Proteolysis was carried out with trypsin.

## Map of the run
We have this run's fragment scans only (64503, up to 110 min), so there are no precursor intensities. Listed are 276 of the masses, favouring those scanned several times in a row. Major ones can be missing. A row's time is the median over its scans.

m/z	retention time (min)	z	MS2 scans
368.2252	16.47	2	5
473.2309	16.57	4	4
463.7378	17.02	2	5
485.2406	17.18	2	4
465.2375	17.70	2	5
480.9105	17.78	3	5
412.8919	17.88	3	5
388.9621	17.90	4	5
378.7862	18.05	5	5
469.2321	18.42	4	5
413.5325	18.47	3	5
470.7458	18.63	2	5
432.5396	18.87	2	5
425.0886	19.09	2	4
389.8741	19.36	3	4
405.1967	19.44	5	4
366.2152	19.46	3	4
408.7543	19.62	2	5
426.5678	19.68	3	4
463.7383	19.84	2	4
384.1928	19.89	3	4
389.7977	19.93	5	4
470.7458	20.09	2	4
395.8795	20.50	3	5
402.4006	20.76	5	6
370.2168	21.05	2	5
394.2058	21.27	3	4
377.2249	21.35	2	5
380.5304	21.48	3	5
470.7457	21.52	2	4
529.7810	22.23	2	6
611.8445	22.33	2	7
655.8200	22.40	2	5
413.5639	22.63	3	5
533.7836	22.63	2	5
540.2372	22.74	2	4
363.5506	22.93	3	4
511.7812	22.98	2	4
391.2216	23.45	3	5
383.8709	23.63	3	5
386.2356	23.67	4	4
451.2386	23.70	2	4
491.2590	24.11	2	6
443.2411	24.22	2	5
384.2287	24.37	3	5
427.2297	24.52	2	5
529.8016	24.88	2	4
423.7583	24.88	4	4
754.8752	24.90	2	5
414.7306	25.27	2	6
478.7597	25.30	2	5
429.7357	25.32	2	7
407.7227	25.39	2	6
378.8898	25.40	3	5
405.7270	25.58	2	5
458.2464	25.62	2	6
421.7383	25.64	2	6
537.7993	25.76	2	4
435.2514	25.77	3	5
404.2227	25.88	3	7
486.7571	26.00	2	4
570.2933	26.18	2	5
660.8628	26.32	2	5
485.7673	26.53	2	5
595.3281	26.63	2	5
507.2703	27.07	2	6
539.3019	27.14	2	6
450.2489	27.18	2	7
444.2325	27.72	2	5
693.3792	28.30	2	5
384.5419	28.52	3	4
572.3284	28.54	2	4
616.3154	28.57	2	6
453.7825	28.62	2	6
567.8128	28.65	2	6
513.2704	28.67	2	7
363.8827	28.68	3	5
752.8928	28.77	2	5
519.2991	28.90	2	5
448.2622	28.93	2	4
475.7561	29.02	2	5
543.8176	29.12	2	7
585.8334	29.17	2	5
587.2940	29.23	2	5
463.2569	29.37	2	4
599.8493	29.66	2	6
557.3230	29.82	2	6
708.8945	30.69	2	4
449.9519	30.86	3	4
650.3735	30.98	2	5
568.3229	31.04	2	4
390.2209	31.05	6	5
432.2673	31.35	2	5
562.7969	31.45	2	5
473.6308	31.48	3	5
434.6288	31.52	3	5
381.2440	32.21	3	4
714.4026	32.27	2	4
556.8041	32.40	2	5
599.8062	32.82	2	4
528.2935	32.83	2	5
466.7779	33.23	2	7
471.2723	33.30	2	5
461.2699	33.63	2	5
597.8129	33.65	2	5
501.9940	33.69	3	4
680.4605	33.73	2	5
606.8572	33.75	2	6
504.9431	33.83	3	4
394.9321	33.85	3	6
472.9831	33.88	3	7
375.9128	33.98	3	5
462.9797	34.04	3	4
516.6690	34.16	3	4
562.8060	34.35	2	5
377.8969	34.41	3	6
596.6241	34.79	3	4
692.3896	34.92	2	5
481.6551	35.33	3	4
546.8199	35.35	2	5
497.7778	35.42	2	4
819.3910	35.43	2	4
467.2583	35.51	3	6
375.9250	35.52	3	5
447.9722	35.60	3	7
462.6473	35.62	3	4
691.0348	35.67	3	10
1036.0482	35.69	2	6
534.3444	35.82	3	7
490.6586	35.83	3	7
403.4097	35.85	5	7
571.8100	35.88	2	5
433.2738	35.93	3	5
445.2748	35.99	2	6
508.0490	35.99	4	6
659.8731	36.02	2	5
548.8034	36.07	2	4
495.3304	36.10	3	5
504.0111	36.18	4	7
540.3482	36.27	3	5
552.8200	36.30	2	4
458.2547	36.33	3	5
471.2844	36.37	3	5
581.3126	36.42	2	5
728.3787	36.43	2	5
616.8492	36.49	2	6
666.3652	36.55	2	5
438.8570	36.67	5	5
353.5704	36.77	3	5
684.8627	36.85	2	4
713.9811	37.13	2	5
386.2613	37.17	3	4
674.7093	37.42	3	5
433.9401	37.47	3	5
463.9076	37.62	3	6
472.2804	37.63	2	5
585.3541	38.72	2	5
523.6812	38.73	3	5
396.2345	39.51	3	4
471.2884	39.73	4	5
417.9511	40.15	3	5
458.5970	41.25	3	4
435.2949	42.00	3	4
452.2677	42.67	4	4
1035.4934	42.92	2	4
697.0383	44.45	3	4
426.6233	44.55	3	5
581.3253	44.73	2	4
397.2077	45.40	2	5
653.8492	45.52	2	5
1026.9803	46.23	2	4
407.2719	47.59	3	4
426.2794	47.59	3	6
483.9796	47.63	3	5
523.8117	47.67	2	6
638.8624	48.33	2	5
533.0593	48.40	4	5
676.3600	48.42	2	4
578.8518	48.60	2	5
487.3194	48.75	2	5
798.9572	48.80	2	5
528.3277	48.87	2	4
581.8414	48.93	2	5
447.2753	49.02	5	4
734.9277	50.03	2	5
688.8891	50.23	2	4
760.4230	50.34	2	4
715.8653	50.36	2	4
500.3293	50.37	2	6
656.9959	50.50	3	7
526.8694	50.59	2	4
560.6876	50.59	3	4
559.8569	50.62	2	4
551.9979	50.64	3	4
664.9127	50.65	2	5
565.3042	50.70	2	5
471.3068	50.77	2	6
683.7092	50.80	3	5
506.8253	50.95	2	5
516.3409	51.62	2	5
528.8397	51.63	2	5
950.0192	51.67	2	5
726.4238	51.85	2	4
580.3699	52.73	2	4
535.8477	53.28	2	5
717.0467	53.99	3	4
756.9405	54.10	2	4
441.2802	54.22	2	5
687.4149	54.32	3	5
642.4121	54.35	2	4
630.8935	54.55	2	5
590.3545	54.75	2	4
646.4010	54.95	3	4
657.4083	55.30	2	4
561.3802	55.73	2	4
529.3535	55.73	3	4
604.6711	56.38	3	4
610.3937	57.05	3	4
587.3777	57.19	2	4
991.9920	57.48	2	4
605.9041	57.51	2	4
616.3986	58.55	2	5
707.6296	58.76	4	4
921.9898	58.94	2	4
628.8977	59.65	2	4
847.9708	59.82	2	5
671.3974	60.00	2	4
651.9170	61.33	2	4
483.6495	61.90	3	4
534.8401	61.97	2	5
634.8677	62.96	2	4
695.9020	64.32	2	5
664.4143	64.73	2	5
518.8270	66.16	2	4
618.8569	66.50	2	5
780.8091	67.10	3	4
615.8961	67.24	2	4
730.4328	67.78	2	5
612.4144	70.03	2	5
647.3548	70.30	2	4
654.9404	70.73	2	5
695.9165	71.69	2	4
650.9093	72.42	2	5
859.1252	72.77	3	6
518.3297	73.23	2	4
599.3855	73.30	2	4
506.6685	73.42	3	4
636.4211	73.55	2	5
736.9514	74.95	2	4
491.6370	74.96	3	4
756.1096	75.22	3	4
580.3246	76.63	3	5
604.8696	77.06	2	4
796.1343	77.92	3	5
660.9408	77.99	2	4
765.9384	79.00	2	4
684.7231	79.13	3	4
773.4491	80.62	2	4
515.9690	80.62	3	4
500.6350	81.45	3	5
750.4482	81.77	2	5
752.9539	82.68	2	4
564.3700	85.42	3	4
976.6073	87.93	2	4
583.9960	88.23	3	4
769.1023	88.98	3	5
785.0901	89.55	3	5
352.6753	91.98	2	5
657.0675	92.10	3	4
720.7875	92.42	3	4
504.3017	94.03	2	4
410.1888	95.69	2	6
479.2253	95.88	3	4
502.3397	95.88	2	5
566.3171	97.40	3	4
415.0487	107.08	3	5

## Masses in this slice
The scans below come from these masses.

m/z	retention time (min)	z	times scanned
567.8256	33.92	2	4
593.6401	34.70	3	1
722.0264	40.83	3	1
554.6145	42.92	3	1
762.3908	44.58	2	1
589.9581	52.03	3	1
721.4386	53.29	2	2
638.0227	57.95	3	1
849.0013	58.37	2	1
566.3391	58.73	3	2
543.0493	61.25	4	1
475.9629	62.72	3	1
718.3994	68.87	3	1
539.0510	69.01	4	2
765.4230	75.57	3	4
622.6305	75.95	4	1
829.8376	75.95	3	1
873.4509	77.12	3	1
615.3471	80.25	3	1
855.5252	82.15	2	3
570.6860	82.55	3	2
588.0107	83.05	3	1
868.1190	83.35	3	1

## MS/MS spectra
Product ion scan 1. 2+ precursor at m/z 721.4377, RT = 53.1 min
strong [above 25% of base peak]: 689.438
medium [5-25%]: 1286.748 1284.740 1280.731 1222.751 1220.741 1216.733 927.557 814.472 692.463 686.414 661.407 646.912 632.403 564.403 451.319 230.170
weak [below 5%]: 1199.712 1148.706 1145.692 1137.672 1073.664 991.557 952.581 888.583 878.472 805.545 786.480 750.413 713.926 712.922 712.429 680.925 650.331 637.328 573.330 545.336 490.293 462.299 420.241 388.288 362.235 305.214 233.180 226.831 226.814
Interpretation: (tmtpro)-GQM(ox)IQLK(tmtpro) [very strong]
Peak identities: intact tag (305.214) | b1 (362.235) | y1 (451.319) | a2 (462.299) | b2 (490.293) | y2 (564.403) | b3-CH4SO (573.330) | b3 (637.328) | b4-CH4SO (686.414) | p-CH4SO++ (689.438) | y3 (692.463) | p-H2O++ (712.429) | p-NH3++ (712.922) | b4 (750.413) | y4 (805.545) | b5-CH4SO (814.472) | b5 (878.472) | y5-CH4SO (888.583) | b6-CH4SO (927.557) | y5 (952.581) | b6 (991.557)

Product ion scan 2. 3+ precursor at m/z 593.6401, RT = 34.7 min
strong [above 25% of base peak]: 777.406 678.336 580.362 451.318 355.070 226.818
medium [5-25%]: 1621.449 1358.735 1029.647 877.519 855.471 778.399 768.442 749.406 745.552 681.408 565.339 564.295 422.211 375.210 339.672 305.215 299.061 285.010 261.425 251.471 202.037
Interpretation: (tmtpro)-SGDNVM(ox)SSTEK(tmtpro) [very strong]
Peak identities: intact tag (305.215) | y1 (451.318) | b3 (564.295) | y2 (580.362) | b4 (678.336) | y3 (681.408) | a5 (749.406) | y4 (768.442) | b5 (777.406) | y5 (855.471)

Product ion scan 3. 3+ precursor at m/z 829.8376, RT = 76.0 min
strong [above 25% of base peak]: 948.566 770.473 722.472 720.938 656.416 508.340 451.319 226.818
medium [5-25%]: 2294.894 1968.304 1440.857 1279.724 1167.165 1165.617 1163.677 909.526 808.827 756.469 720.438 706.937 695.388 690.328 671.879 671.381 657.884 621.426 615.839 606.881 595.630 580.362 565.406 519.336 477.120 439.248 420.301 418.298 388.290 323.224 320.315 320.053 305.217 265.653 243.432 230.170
Interpretation: (tmtpro)-IK(tmtpro)FSQVEVPETLGK(tmtpro) [very strong]
Peak identities: b1 (418.298) | y1 (451.319) | y2 (508.340) | b5++ (606.881) | y3 (621.426) | b6++ (656.416) | b7++ (720.938) | y4 (722.472) | b8++ (770.473) | y6 (948.566) | b7 (1440.857)

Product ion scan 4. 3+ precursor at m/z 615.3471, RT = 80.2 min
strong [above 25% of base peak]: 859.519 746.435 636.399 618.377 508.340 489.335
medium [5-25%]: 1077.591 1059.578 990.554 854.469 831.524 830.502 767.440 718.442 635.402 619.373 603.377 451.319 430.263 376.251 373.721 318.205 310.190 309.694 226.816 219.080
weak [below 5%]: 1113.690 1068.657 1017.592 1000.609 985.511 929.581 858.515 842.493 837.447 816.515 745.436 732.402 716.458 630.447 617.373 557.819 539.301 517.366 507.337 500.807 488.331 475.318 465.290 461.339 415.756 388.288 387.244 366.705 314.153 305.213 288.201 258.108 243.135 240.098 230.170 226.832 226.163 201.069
Interpretation: (tmtpro)-AIEQLMSMQGK(tmtpro) [very strong]
Peak identities: internal MS-H2O (201.069) | internal MS (219.080) | y1++ (226.163) | internal EQ-H2O (240.098) | internal IE (243.135) | internal EQ (258.108) | intact tag (305.213) | y3-NH3++ (310.190) | b1 (376.251) | y1 (451.319) | a2 (461.339) | b2 (489.335) | y2 (508.340) | b3 (618.377) | y3-NH3 (619.373) | y3 (636.399) | a4 (718.442) | b4 (746.435) | y4 (767.440) | a5 (831.524) | y5-NH3 (837.447) | b5-NH3 (842.493) | y5 (854.469) | b5 (859.519) | y6 (985.511) | b6 (990.554) | b7-H2O (1059.578) | b7 (1077.591)

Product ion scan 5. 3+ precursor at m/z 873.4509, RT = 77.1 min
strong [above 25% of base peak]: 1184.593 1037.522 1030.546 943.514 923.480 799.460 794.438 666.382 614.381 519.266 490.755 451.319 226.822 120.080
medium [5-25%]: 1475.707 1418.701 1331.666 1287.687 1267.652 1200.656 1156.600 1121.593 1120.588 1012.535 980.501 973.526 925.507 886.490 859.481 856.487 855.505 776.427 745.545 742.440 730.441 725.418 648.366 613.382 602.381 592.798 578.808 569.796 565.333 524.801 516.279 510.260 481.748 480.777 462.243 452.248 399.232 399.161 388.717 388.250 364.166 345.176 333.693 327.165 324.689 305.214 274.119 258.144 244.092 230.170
Interpretation: (tmtpro)-M(ox)LTQEGGFFSGISGSGQYK(tmtpro) [weak] / (tmtpro)-M(ox)LTQEGGFFSGLSGSGQYK(tmtpro) [very weak]
The sequence fits with Ile and with Leu.
Peak identities, assuming the first: imm. F (120.080) | internal EGG (244.092) | internal SGI (258.144) | intact tag (305.214) | internal SGIS (345.176) | y1 (451.319) | b1 (452.248) | b2 (565.333) | b3-CH4SO (602.381) | y2 (614.381) | b3-H2O (648.366) | b3 (666.382) | y3-NH3 (725.418) | b4-CH4SO (730.441) | y3 (742.440) | b4-H2O (776.427) | b4 (794.438) | y4 (799.460) | b5-CH4SO (859.481) | y5 (886.490) | b5 (923.480) | y6-H2O (925.507) | y6 (943.514) | b7-CH4SO (973.526) | b6 (980.501) | y7-H2O (1012.535) | y7 (1030.546) | b7 (1037.522) | b8-CH4SO (1120.588) | b8-CH4SO iso1 (1121.593) | a8 (1156.600) | b8 (1184.593) | y9 (1200.656) | b9-CH4SO (1267.652) | y10 (1287.687) | b9 (1331.666) | b10 (1418.701) | b11 (1475.707)

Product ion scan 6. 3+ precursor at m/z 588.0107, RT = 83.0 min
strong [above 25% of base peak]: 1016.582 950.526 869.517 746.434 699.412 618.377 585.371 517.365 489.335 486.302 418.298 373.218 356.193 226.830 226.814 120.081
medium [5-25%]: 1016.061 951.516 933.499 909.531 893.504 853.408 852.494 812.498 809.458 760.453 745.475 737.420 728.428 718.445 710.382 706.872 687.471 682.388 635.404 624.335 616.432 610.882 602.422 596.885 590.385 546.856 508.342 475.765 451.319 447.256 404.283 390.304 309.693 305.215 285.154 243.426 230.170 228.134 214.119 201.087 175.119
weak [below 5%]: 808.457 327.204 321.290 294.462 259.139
Interpretation: (tmtpro)-IAEQFGLNVLPTR [very strong]
Peak identities: imm. F (120.081) | y1 (175.119) | internal AE (201.087) | internal NV (214.119) | internal LN (228.134) | y2-NH3 (259.139) | internal GLN (285.154) | intact tag (305.215) | internal LNV (327.204) | y3-NH3 (356.193) | y3 (373.218) | a1 (390.304) | b1 (418.298) | y4 (486.302) | b2 (489.335) | y5 (585.371) | a3 (590.385) | b3 (618.377) | y6-NH3 (682.388) | y6 (699.412) | a4 (718.445) | b4-H2O (728.428) | b4 (746.434) | y7 (812.498) | y8-NH3 (852.494) | y8 (869.517) | b5 (893.504) | b6-NH3 (933.499) | b6 (950.526) | y9 (1016.582)

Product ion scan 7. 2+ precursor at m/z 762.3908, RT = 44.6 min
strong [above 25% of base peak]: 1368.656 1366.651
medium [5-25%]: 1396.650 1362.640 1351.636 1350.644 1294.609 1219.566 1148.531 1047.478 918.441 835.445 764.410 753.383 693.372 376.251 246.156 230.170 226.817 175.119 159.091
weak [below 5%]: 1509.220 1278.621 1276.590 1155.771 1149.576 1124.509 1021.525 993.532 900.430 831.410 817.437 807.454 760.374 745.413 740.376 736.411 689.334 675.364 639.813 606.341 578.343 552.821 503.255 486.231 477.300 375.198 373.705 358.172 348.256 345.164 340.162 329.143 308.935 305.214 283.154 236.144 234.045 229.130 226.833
Interpretation: (tmtpro)-ATESAAWQEAR [very strong]
Peak identities: imm. W (159.091) | y1 (175.119) | y2-NH3 (229.130) | y2 (246.156) | intact tag (305.214) | internal QEA (329.143) | a1 (348.256) | y3-NH3 (358.172) | y3 (375.198) | b1 (376.251) | b2 (477.300) | y4-NH3 (486.231) | y4 (503.255) | a3 (578.343) | b3 (606.341) | b4-H2O (675.364) | y5 (689.334) | b4 (693.372) | a5 (736.411) | p-H2O++ (753.383) | y6 (760.374) | b5 (764.410) | a6 (807.454) | b6-H2O (817.437) | y7 (831.410) | b6 (835.445) | y8-H2O (900.430) | y8 (918.441) | a7 (993.532) | b7 (1021.525) | y9 (1047.478) | y10 (1148.531) | b8 (1149.576) | b9 (1278.621)

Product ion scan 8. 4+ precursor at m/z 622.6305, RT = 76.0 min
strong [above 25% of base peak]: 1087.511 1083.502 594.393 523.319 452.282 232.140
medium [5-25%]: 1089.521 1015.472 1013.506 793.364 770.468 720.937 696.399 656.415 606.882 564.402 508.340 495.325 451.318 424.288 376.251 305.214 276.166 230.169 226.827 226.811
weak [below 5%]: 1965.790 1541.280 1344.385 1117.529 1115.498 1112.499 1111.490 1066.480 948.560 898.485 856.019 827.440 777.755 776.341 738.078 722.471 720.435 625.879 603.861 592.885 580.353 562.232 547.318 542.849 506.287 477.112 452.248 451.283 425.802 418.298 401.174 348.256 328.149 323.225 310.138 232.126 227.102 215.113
The same neutral mass as scan 3, at another charge and at about the same time. Recurring here: scan 3's b5++, b6++, b7++, b8++, y1, y2, y4 and y6.
Interpretation: (tmtpro)-IK(tmtpro)FSQVEVPETLGK(tmtpro) [strong]
Peak identities: intact tag (305.214) | b1 (418.298) | b2++ (425.802) | y1 (451.318) | y2 (508.340) | b4++ (542.849) | b5++ (606.882) | b6++ (656.415) | b7++ (720.937) | y4 (722.471) | b8++ (770.468) | y6 (948.560)

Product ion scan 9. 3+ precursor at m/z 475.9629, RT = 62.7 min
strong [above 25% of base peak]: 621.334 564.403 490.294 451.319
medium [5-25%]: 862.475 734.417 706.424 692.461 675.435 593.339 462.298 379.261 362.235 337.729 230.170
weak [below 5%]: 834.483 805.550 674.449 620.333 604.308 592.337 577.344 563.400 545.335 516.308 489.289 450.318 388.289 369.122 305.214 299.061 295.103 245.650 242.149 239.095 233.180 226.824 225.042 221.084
Against scan 1, the neutral mass is about 15.99 Da lighter. Recurring here: that scan's b1, b2, y1, y2, y3 and y4. Moved by the same mass: scan 1's b3 to 621.334, b4 to 734.417, b5 to 862.475.
Interpretation: (tmtpro)-GQMIQLK(tmtpro) [very strong]
Peak identities: internal IQ (242.149) | intact tag (305.214) | b1 (362.235) | y1 (451.319) | a2 (462.298) | b2 (490.294) | y2 (564.403) | a3 (593.339) | b3-NH3 (604.308) | b3 (621.334) | y3-H2O (674.449) | y3-NH3 (675.435) | y3 (692.461) | a4 (706.424) | b4 (734.417) | y4 (805.550) | a5 (834.483) | b5 (862.475)

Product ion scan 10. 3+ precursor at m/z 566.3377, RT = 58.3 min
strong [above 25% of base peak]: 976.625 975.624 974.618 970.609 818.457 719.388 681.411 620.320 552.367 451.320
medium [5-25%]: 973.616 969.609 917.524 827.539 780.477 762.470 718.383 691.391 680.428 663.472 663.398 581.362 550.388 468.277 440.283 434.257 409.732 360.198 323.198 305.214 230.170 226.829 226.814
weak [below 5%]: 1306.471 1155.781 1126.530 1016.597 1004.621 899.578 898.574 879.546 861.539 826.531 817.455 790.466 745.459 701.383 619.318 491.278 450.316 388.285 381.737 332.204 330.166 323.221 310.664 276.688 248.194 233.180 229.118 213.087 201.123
Interpretation: (tmtpro)-EGEVVVVETK(tmtpro) [very strong]
Peak identities: internal EV-CO (201.123) | internal EV (229.118) | y2++ (276.688) | intact tag (305.214) | internal VET (330.166) | y3-H2O++ (332.204) | y4-H2O++ (381.737) | b1 (434.257) | y1 (451.320) | b2 (491.278) | y2 (552.367) | b3 (620.320) | y3-H2O (663.398) | y3 (681.411) | a4 (691.391) | b4-H2O (701.383) | b4 (719.388) | y4-H2O (762.470) | y4 (780.477) | a5 (790.466) | b5 (818.457) | y5-H2O (861.539) | y5 (879.546) | b6 (917.524) | b7 (1016.597)

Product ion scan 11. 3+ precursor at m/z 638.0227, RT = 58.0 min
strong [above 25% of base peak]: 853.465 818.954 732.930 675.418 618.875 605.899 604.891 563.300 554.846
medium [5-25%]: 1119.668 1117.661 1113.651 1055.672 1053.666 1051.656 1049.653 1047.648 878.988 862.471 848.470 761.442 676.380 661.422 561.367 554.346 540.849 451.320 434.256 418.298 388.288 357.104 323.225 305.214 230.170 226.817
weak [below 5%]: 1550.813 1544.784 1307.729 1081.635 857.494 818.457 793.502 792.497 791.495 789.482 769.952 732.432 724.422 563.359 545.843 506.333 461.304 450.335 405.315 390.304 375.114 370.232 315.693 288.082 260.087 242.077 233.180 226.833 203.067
Interpretation: (tmtpro)-EEIK(tmtpro)QIDGDSVA [very strong]
Peak identities: internal DS (203.067) | internal GDS-H2O (242.077) | internal GDS (260.087) | internal DGD (288.082) | intact tag (305.214) | internal DGDS (375.114) | b1 (434.256) | b4-H2O++ (545.843) | b4++ (554.846) | internal K(tmtpro)Q (561.367) | b2 (563.300) | b5++ (618.875) | b6++ (675.418) | b3 (676.380) | b7-NH3++ (724.422) | b7++ (732.930) | b8++ (761.442) | internal K(tmtpro)QID (789.482) | b9++ (818.954) | b10-H2O++ (853.465) | b10++ (862.471)

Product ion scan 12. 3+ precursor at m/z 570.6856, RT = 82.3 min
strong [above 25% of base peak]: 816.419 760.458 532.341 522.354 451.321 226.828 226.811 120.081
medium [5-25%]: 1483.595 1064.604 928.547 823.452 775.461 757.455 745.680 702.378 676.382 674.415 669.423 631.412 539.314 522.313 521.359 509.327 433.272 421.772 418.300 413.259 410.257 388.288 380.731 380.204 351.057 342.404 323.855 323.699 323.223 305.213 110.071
Interpretation: (tmtpro)-LNVEPALFAK(tmtpro) [very strong]
Peak identities: imm. F (120.081) | intact tag (305.213) | b1 (418.300) | y1 (451.321) | y2 (522.354) | b2 (532.341) | b3 (631.412) | y3 (669.423) | b4 (760.458) | b6 (928.547)

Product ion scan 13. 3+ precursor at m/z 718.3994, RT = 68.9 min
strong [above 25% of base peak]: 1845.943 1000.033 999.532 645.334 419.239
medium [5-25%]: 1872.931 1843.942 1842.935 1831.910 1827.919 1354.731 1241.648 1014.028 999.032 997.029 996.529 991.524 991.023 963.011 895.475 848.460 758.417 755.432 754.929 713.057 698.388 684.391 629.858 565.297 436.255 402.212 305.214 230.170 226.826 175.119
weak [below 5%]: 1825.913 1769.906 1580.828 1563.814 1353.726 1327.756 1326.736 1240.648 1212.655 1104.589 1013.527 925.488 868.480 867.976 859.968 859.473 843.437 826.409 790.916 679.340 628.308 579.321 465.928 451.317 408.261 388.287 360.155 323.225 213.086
Interpretation: (tmtpro)-MENFK(tmtpro)HLPEPFR [very strong]
Peak identities: y1 (175.119) | intact tag (305.214) | y3-NH3 (402.212) | a1 (408.261) | y3 (419.239) | b1 (436.255) | b2 (565.297) | y5-NH3 (628.308) | b5++ (629.858) | y5 (645.334) | b3 (679.340) | b6++ (698.388) | b7++ (754.929) | b7++ iso1 (755.432) | y6 (758.417) | b4 (826.409) | y11++ (859.473) | y11++ iso1 (859.968) | b9++ (867.976) | b9++ iso1 (868.480) | y7 (895.475)

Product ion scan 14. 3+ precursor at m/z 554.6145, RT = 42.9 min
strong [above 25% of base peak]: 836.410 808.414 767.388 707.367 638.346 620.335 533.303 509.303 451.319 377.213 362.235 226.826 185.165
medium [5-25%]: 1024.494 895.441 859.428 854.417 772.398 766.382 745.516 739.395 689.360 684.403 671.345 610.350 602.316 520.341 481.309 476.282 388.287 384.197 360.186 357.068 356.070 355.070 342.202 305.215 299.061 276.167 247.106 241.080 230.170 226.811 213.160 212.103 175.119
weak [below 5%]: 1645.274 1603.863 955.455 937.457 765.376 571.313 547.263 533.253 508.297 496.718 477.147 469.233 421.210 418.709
Interpretation: (tmtpro)-GFEESTSSGVTTR [very strong]
Peak identities: y1 (175.119) | y2 (276.167) | intact tag (305.215) | y3-NH3 (360.186) | b1 (362.235) | y3 (377.213) | y4 (476.282) | a2 (481.309) | b2 (509.303) | y5 (533.303) | a3 (610.350) | y6 (620.335) | b3 (638.346) | y7-H2O (689.360) | y7 (707.367) | a4 (739.395) | b4 (767.388) | y8 (808.414) | b5-H2O (836.410) | b5 (854.417) | y9 (895.441) | b6-H2O (937.457) | y10 (1024.494)

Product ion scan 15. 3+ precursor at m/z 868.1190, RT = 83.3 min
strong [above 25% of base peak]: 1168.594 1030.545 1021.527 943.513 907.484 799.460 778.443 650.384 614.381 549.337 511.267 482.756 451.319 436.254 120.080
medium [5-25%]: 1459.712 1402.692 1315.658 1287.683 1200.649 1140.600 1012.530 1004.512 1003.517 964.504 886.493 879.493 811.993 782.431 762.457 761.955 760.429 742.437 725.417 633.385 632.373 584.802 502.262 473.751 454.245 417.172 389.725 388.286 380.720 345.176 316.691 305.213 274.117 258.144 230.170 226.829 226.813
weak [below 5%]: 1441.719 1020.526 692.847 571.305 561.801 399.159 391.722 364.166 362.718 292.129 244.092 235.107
Interpretation: (tmtpro)-MLTQEGGFFSGISGSGQYK(tmtpro) [weak] / (tmtpro)-MLTQEGGFFSGLSGSGQYK(tmtpro) [very weak]
The sequence fits with Ile and with Leu.
Peak identities, assuming the first: imm. F (120.080) | internal FS (235.107) | internal EGG (244.092) | internal SGI (258.144) | internal QY (292.129) | intact tag (305.213) | internal SGIS (345.176) | y4-NH3++ (391.722) | b1 (436.254) | y1 (451.319) | b2 (549.337) | y2 (614.381) | b3-H2O (632.373) | b3 (650.384) | y3-NH3 (725.417) | y3 (742.437) | b4-H2O (760.429) | b4 (778.443) | y4-NH3 (782.431) | y4 (799.460) | a5 (879.493) | y5 (886.493) | b5 (907.484) | y6 (943.513) | b6 (964.504) | b7-H2O (1003.517) | b7-H2O iso1 (1004.512) | y7-H2O (1012.530) | b7 (1021.527) | y7 (1030.545) | a8 (1140.600) | b8 (1168.594) | y9 (1200.649) | y10 (1287.683) | b9 (1315.658) | b10 (1402.692) | b11 (1459.712)

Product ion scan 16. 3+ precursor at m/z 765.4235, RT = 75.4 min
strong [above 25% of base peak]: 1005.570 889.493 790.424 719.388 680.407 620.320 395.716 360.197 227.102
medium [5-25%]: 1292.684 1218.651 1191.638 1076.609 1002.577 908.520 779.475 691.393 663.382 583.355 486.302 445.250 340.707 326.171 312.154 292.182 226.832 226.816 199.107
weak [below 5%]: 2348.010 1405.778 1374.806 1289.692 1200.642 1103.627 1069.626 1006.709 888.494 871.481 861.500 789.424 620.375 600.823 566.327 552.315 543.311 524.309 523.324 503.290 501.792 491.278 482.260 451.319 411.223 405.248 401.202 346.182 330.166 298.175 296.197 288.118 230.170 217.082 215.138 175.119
Interpretation: (tmtpro)-GEEVAVLTDAPEVPPPITR [very strong]
Peak identities: y1 (175.119) | internal PE-CO (199.107) | internal LT (215.138) | internal TD (217.082) | internal PE (227.102) | internal TDA (288.118) | y5++ (292.182) | internal LTD-H2O (312.154) | internal PEV (326.171) | internal LTD (330.166) | y6++ (340.707) | internal LTDA (401.202) | internal PPPI (405.248) | y4 (486.302) | b2 (491.278) | y9++ (503.290) | y5-NH3 (566.327) | y5 (583.355) | b3 (620.320) | y6-NH3 (663.382) | y6 (680.407) | a4 (691.393) | b4 (719.388) | y7 (779.475) | b5 (790.424) | a6 (861.500) | b6-H2O (871.481) | b6 (889.493) | y8 (908.520) | b7 (1002.577) | y9 (1005.570) | y10 (1076.609) | b8 (1103.627) | y11 (1191.638) | b9-H2O (1200.642) | b9 (1218.651) | b10 (1289.692) | y12 (1292.684) | y13 (1405.778)

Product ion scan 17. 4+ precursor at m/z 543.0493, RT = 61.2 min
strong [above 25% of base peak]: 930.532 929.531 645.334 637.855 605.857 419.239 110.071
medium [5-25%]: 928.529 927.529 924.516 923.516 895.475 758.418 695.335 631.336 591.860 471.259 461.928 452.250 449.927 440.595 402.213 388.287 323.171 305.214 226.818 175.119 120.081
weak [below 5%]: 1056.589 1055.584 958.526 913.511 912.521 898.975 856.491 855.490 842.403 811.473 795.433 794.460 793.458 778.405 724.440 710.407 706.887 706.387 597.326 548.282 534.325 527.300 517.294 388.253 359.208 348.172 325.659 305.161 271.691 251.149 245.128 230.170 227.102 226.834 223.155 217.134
Compared with scan 13, this peptide measures about 15.99 Da heavier. The peaks in common include that scan's y1, y3, y5, y6 and y7. Shifted by that mass, divided by the ion's charge: scan 13's b1 to 452.250, b3 to 695.335, b4 to 842.403, b5++ to 637.855, b6++ to 706.387.
Interpretation: (tmtpro)-M(ox)ENFK(tmtpro)HLPEPFR [very strong]
Peak identities: imm. H (110.071) | imm. F (120.081) | y1 (175.119) | internal PF-CO (217.134) | internal HL-CO (223.155) | internal PE (227.102) | internal PF (245.128) | internal HL (251.149) | y2-NH3 (305.161) | intact tag (305.214) | y5++ (323.171) | y3-NH3 (402.213) | y3 (419.239) | b1 (452.250) | b6+++ (471.259) | b2-CH4SO (517.294) | y4 (548.282) | b3-CH4SO (631.336) | b5++ (637.855) | y5 (645.334) | b3 (695.335) | b6++ (706.387) | b6++ iso1 (706.887) | y6 (758.418) | b4-CH4SO (778.405) | b4 (842.403) | y7 (895.475)

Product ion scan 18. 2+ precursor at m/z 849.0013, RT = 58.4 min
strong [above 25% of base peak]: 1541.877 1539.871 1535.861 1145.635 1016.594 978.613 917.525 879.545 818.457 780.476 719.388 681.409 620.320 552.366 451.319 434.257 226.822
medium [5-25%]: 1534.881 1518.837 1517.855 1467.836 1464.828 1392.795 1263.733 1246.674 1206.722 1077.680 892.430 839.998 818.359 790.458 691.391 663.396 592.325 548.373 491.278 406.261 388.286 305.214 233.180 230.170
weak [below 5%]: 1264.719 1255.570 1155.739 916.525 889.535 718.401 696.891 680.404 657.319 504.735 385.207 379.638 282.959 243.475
Same neutral mass as scan 10, at another charge and at about the same time. Shared peaks include scan 10's b5, b6, b7, y1, y2, y3, y4 and y5.
Interpretation: (tmtpro)-EGEVVVVETK(tmtpro) [very strong]
Peak identities: intact tag (305.214) | internal GEVV (385.207) | a1 (406.261) | b1 (434.257) | y1 (451.319) | b2 (491.278) | y2 (552.366) | a3 (592.325) | b3 (620.320) | y3-H2O (663.396) | y3 (681.409) | a4 (691.391) | b4 (719.388) | y4 (780.476) | a5 (790.458) | b5 (818.457) | p-H2O++ (839.998) | y5 (879.545) | a6 (889.535) | b6 (917.525) | y6 (978.613) | b7 (1016.594) | y7 (1077.680) | b8 (1145.635) | y8 (1206.722) | b9 (1246.674)

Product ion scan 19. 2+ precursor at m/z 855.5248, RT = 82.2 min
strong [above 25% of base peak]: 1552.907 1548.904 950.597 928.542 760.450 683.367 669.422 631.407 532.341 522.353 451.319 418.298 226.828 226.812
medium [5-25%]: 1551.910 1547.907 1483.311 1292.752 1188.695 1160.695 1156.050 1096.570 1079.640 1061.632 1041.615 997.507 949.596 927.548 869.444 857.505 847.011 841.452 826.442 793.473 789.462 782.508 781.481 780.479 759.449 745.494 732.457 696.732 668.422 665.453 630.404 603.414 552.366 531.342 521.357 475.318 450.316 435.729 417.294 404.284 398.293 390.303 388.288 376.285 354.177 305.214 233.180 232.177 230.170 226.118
Same neutral mass as scan 12, at another charge and at about the same time. Recurring here: scan 12's b1, b2, b3, b4, b6, y1, y2 and y3.
Interpretation: (tmtpro)-LNVEPALFAK(tmtpro) [very strong]
Peak identities: intact tag (305.214) | a1 (390.303) | b1 (418.298) | y1 (451.319) | y2 (522.353) | b2 (532.341) | a3 (603.414) | b3 (631.407) | y3 (669.422) | a4 (732.457) | b4 (760.450) | y4 (782.508) | p-NH3++ (847.011) | b5 (857.505) | b6 (928.542) | y6 (950.597) | b7 (1041.615) | y7-H2O (1061.632) | y7 (1079.640) | y8-H2O (1160.695) | b8 (1188.695) | y9 (1292.752)

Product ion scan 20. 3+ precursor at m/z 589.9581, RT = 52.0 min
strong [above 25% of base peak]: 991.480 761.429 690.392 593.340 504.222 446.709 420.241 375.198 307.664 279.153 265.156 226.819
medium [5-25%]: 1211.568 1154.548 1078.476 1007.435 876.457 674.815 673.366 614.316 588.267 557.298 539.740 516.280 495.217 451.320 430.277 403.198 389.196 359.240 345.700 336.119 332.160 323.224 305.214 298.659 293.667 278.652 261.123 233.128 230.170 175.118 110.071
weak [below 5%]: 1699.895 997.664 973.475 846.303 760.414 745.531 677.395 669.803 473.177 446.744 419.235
Interpretation: (tmtpro)-N(deam)HGYDDAPYAALR [very strong]
Peak identities: imm. H (110.071) | y1 (175.118) | internal PY-CO (233.128) | internal PY (261.123) | b2++ (279.153) | b3-H2O++ (298.659) | intact tag (305.214) | b3++ (307.664) | internal APY (332.160) | internal GYD (336.119) | y6++ (345.700) | y3 (359.240) | b4++ (389.196) | internal APYA (403.198) | b1 (420.241) | y4 (430.277) | b5++ (446.709) | internal HGYD (473.177) | b6-H2O++ (495.217) | b6++ (504.222) | internal PYAAL (516.280) | b7++ (539.740) | b2 (557.298) | b8++ (588.267) | y5 (593.340) | b3 (614.316) | b9++ (669.803) | y6-NH3 (673.366) | y12++ (674.815) | y6 (690.392) | y7 (761.429) | y8 (876.457) | y9-H2O (973.475) | y9 (991.480) | b6 (1007.435) | b7 (1078.476) | y10 (1154.548) | y11 (1211.568)

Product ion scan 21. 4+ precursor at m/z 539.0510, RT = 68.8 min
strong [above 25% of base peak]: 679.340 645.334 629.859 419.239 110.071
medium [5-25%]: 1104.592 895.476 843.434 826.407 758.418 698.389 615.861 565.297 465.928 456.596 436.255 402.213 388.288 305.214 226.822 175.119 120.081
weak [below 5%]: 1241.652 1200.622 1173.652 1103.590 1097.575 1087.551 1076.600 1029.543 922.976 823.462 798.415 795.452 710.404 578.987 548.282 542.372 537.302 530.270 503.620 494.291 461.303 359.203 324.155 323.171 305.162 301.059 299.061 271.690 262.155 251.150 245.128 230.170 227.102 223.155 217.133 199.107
Same neutral mass as scan 13, in a different charge state and at about the same time. Recurring here: scan 13's b4, b5++, b6++, y1, y3, y5, y6 and y7.
Interpretation: (tmtpro)-MENFK(tmtpro)HLPEPFR [very strong]
Peak identities: imm. H (110.071) | imm. F (120.081) | y1 (175.119) | internal PE-CO (199.107) | internal PF-CO (217.133) | internal HL-CO (223.155) | internal PE (227.102) | internal PF (245.128) | internal HL (251.150) | y2-NH3 (305.162) | intact tag (305.214) | y5++ (323.171) | internal PEP (324.155) | y3-NH3 (402.213) | y3 (419.239) | b1 (436.255) | b6+++ (465.928) | b7+++ (503.620) | y4-H2O (530.270) | a2 (537.302) | y4 (548.282) | b2 (565.297) | b9+++ (578.987) | b5++ (629.859) | y5 (645.334) | b3 (679.340) | b6++ (698.389) | y6 (758.418) | a4 (798.415) | internal ENFK(tmtpro) (823.462) | b4 (826.407) | y7 (895.476)

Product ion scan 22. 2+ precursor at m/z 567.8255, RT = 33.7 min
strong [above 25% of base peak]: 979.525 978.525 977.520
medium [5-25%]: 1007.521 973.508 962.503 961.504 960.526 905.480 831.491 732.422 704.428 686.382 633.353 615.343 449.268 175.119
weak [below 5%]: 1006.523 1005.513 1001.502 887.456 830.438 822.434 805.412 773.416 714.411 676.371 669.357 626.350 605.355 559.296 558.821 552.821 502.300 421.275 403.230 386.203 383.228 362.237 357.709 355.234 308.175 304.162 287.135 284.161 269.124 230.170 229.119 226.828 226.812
Interpretation: (tmtpro)-GSPSVVER [very strong]
Peak identities: y1 (175.119) | internal PSV (284.161) | y2-NH3 (287.135) | y2 (304.162) | b1 (362.237) | internal PSVV (383.228) | y3-NH3 (386.203) | y3 (403.230) | a2 (421.275) | b2 (449.268) | y4 (502.300) | p-H2O++ (558.821) | a4 (605.355) | b4-H2O (615.343) | b4 (633.353) | y6-NH3 (669.357) | y6 (686.382) | a5 (704.428) | b5-H2O (714.411) | b5 (732.422) | y7 (773.416) | b6 (831.491) | b7 (960.526)

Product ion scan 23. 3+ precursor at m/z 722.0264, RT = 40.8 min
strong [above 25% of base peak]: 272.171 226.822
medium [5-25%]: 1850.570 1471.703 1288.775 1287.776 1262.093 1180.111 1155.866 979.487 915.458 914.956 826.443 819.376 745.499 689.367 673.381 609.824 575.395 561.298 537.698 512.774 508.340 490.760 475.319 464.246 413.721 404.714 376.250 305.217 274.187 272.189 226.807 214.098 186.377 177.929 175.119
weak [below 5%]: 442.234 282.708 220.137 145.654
Interpretation: (tmtpro)-RSYDTPPPPM(ox)EVSDPR [strong]
Peak identities: y1 (175.119) | y2 (272.171) | intact tag (305.217) | b4-H2O++ (404.714) | b4++ (413.721) | b5++ (464.246) | b6++ (512.774) | b7++ (561.298) | b8++ (609.824) | b4 (826.443) | y9-CH4SO (979.487)

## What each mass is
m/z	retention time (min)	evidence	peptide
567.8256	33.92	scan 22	(tmtpro)-GSPSVVER
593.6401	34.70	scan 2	(tmtpro)-SGDNVM(ox)SSTEK(tmtpro)
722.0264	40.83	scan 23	(tmtpro)-RSYDTPPPPM(ox)EVSDPR
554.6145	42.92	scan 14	(tmtpro)-GFEESTSSGVTTR
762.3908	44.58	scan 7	(tmtpro)-ATESAAWQEAR
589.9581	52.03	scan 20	(tmtpro)-N(deam)HGYDDAPYAALR
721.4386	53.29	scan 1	(tmtpro)-GQM(ox)IQLK(tmtpro)
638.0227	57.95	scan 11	(tmtpro)-EEIK(tmtpro)QIDGDSVA
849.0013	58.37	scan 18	(tmtpro)-EGEVVVVETK(tmtpro)
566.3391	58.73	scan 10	(tmtpro)-EGEVVVVETK(tmtpro)
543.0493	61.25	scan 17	(tmtpro)-M(ox)ENFK(tmtpro)HLPEPFR
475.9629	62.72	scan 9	(tmtpro)-GQMIQLK(tmtpro)
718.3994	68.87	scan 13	(tmtpro)-MENFK(tmtpro)HLPEPFR
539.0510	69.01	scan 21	(tmtpro)-MENFK(tmtpro)HLPEPFR
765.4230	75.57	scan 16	(tmtpro)-GEEVAVLTDAPEVPPPITR
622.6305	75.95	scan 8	(tmtpro)-IK(tmtpro)FSQVEVPETLGK(tmtpro)
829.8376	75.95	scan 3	(tmtpro)-IK(tmtpro)FSQVEVPETLGK(tmtpro)
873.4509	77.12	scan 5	(tmtpro)-M(ox)LTQEGGFFSGISGSGQYK(tmtpro) (I or L uncertain)
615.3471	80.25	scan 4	(tmtpro)-AIEQLMSMQGK(tmtpro)
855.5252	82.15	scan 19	(tmtpro)-LNVEPALFAK(tmtpro)
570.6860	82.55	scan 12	(tmtpro)-LNVEPALFAK(tmtpro)
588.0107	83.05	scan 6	(tmtpro)-IAEQFGLNVLPTR
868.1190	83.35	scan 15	(tmtpro)-MLTQEGGFFSGISGSGQYK(tmtpro) (I or L uncertain)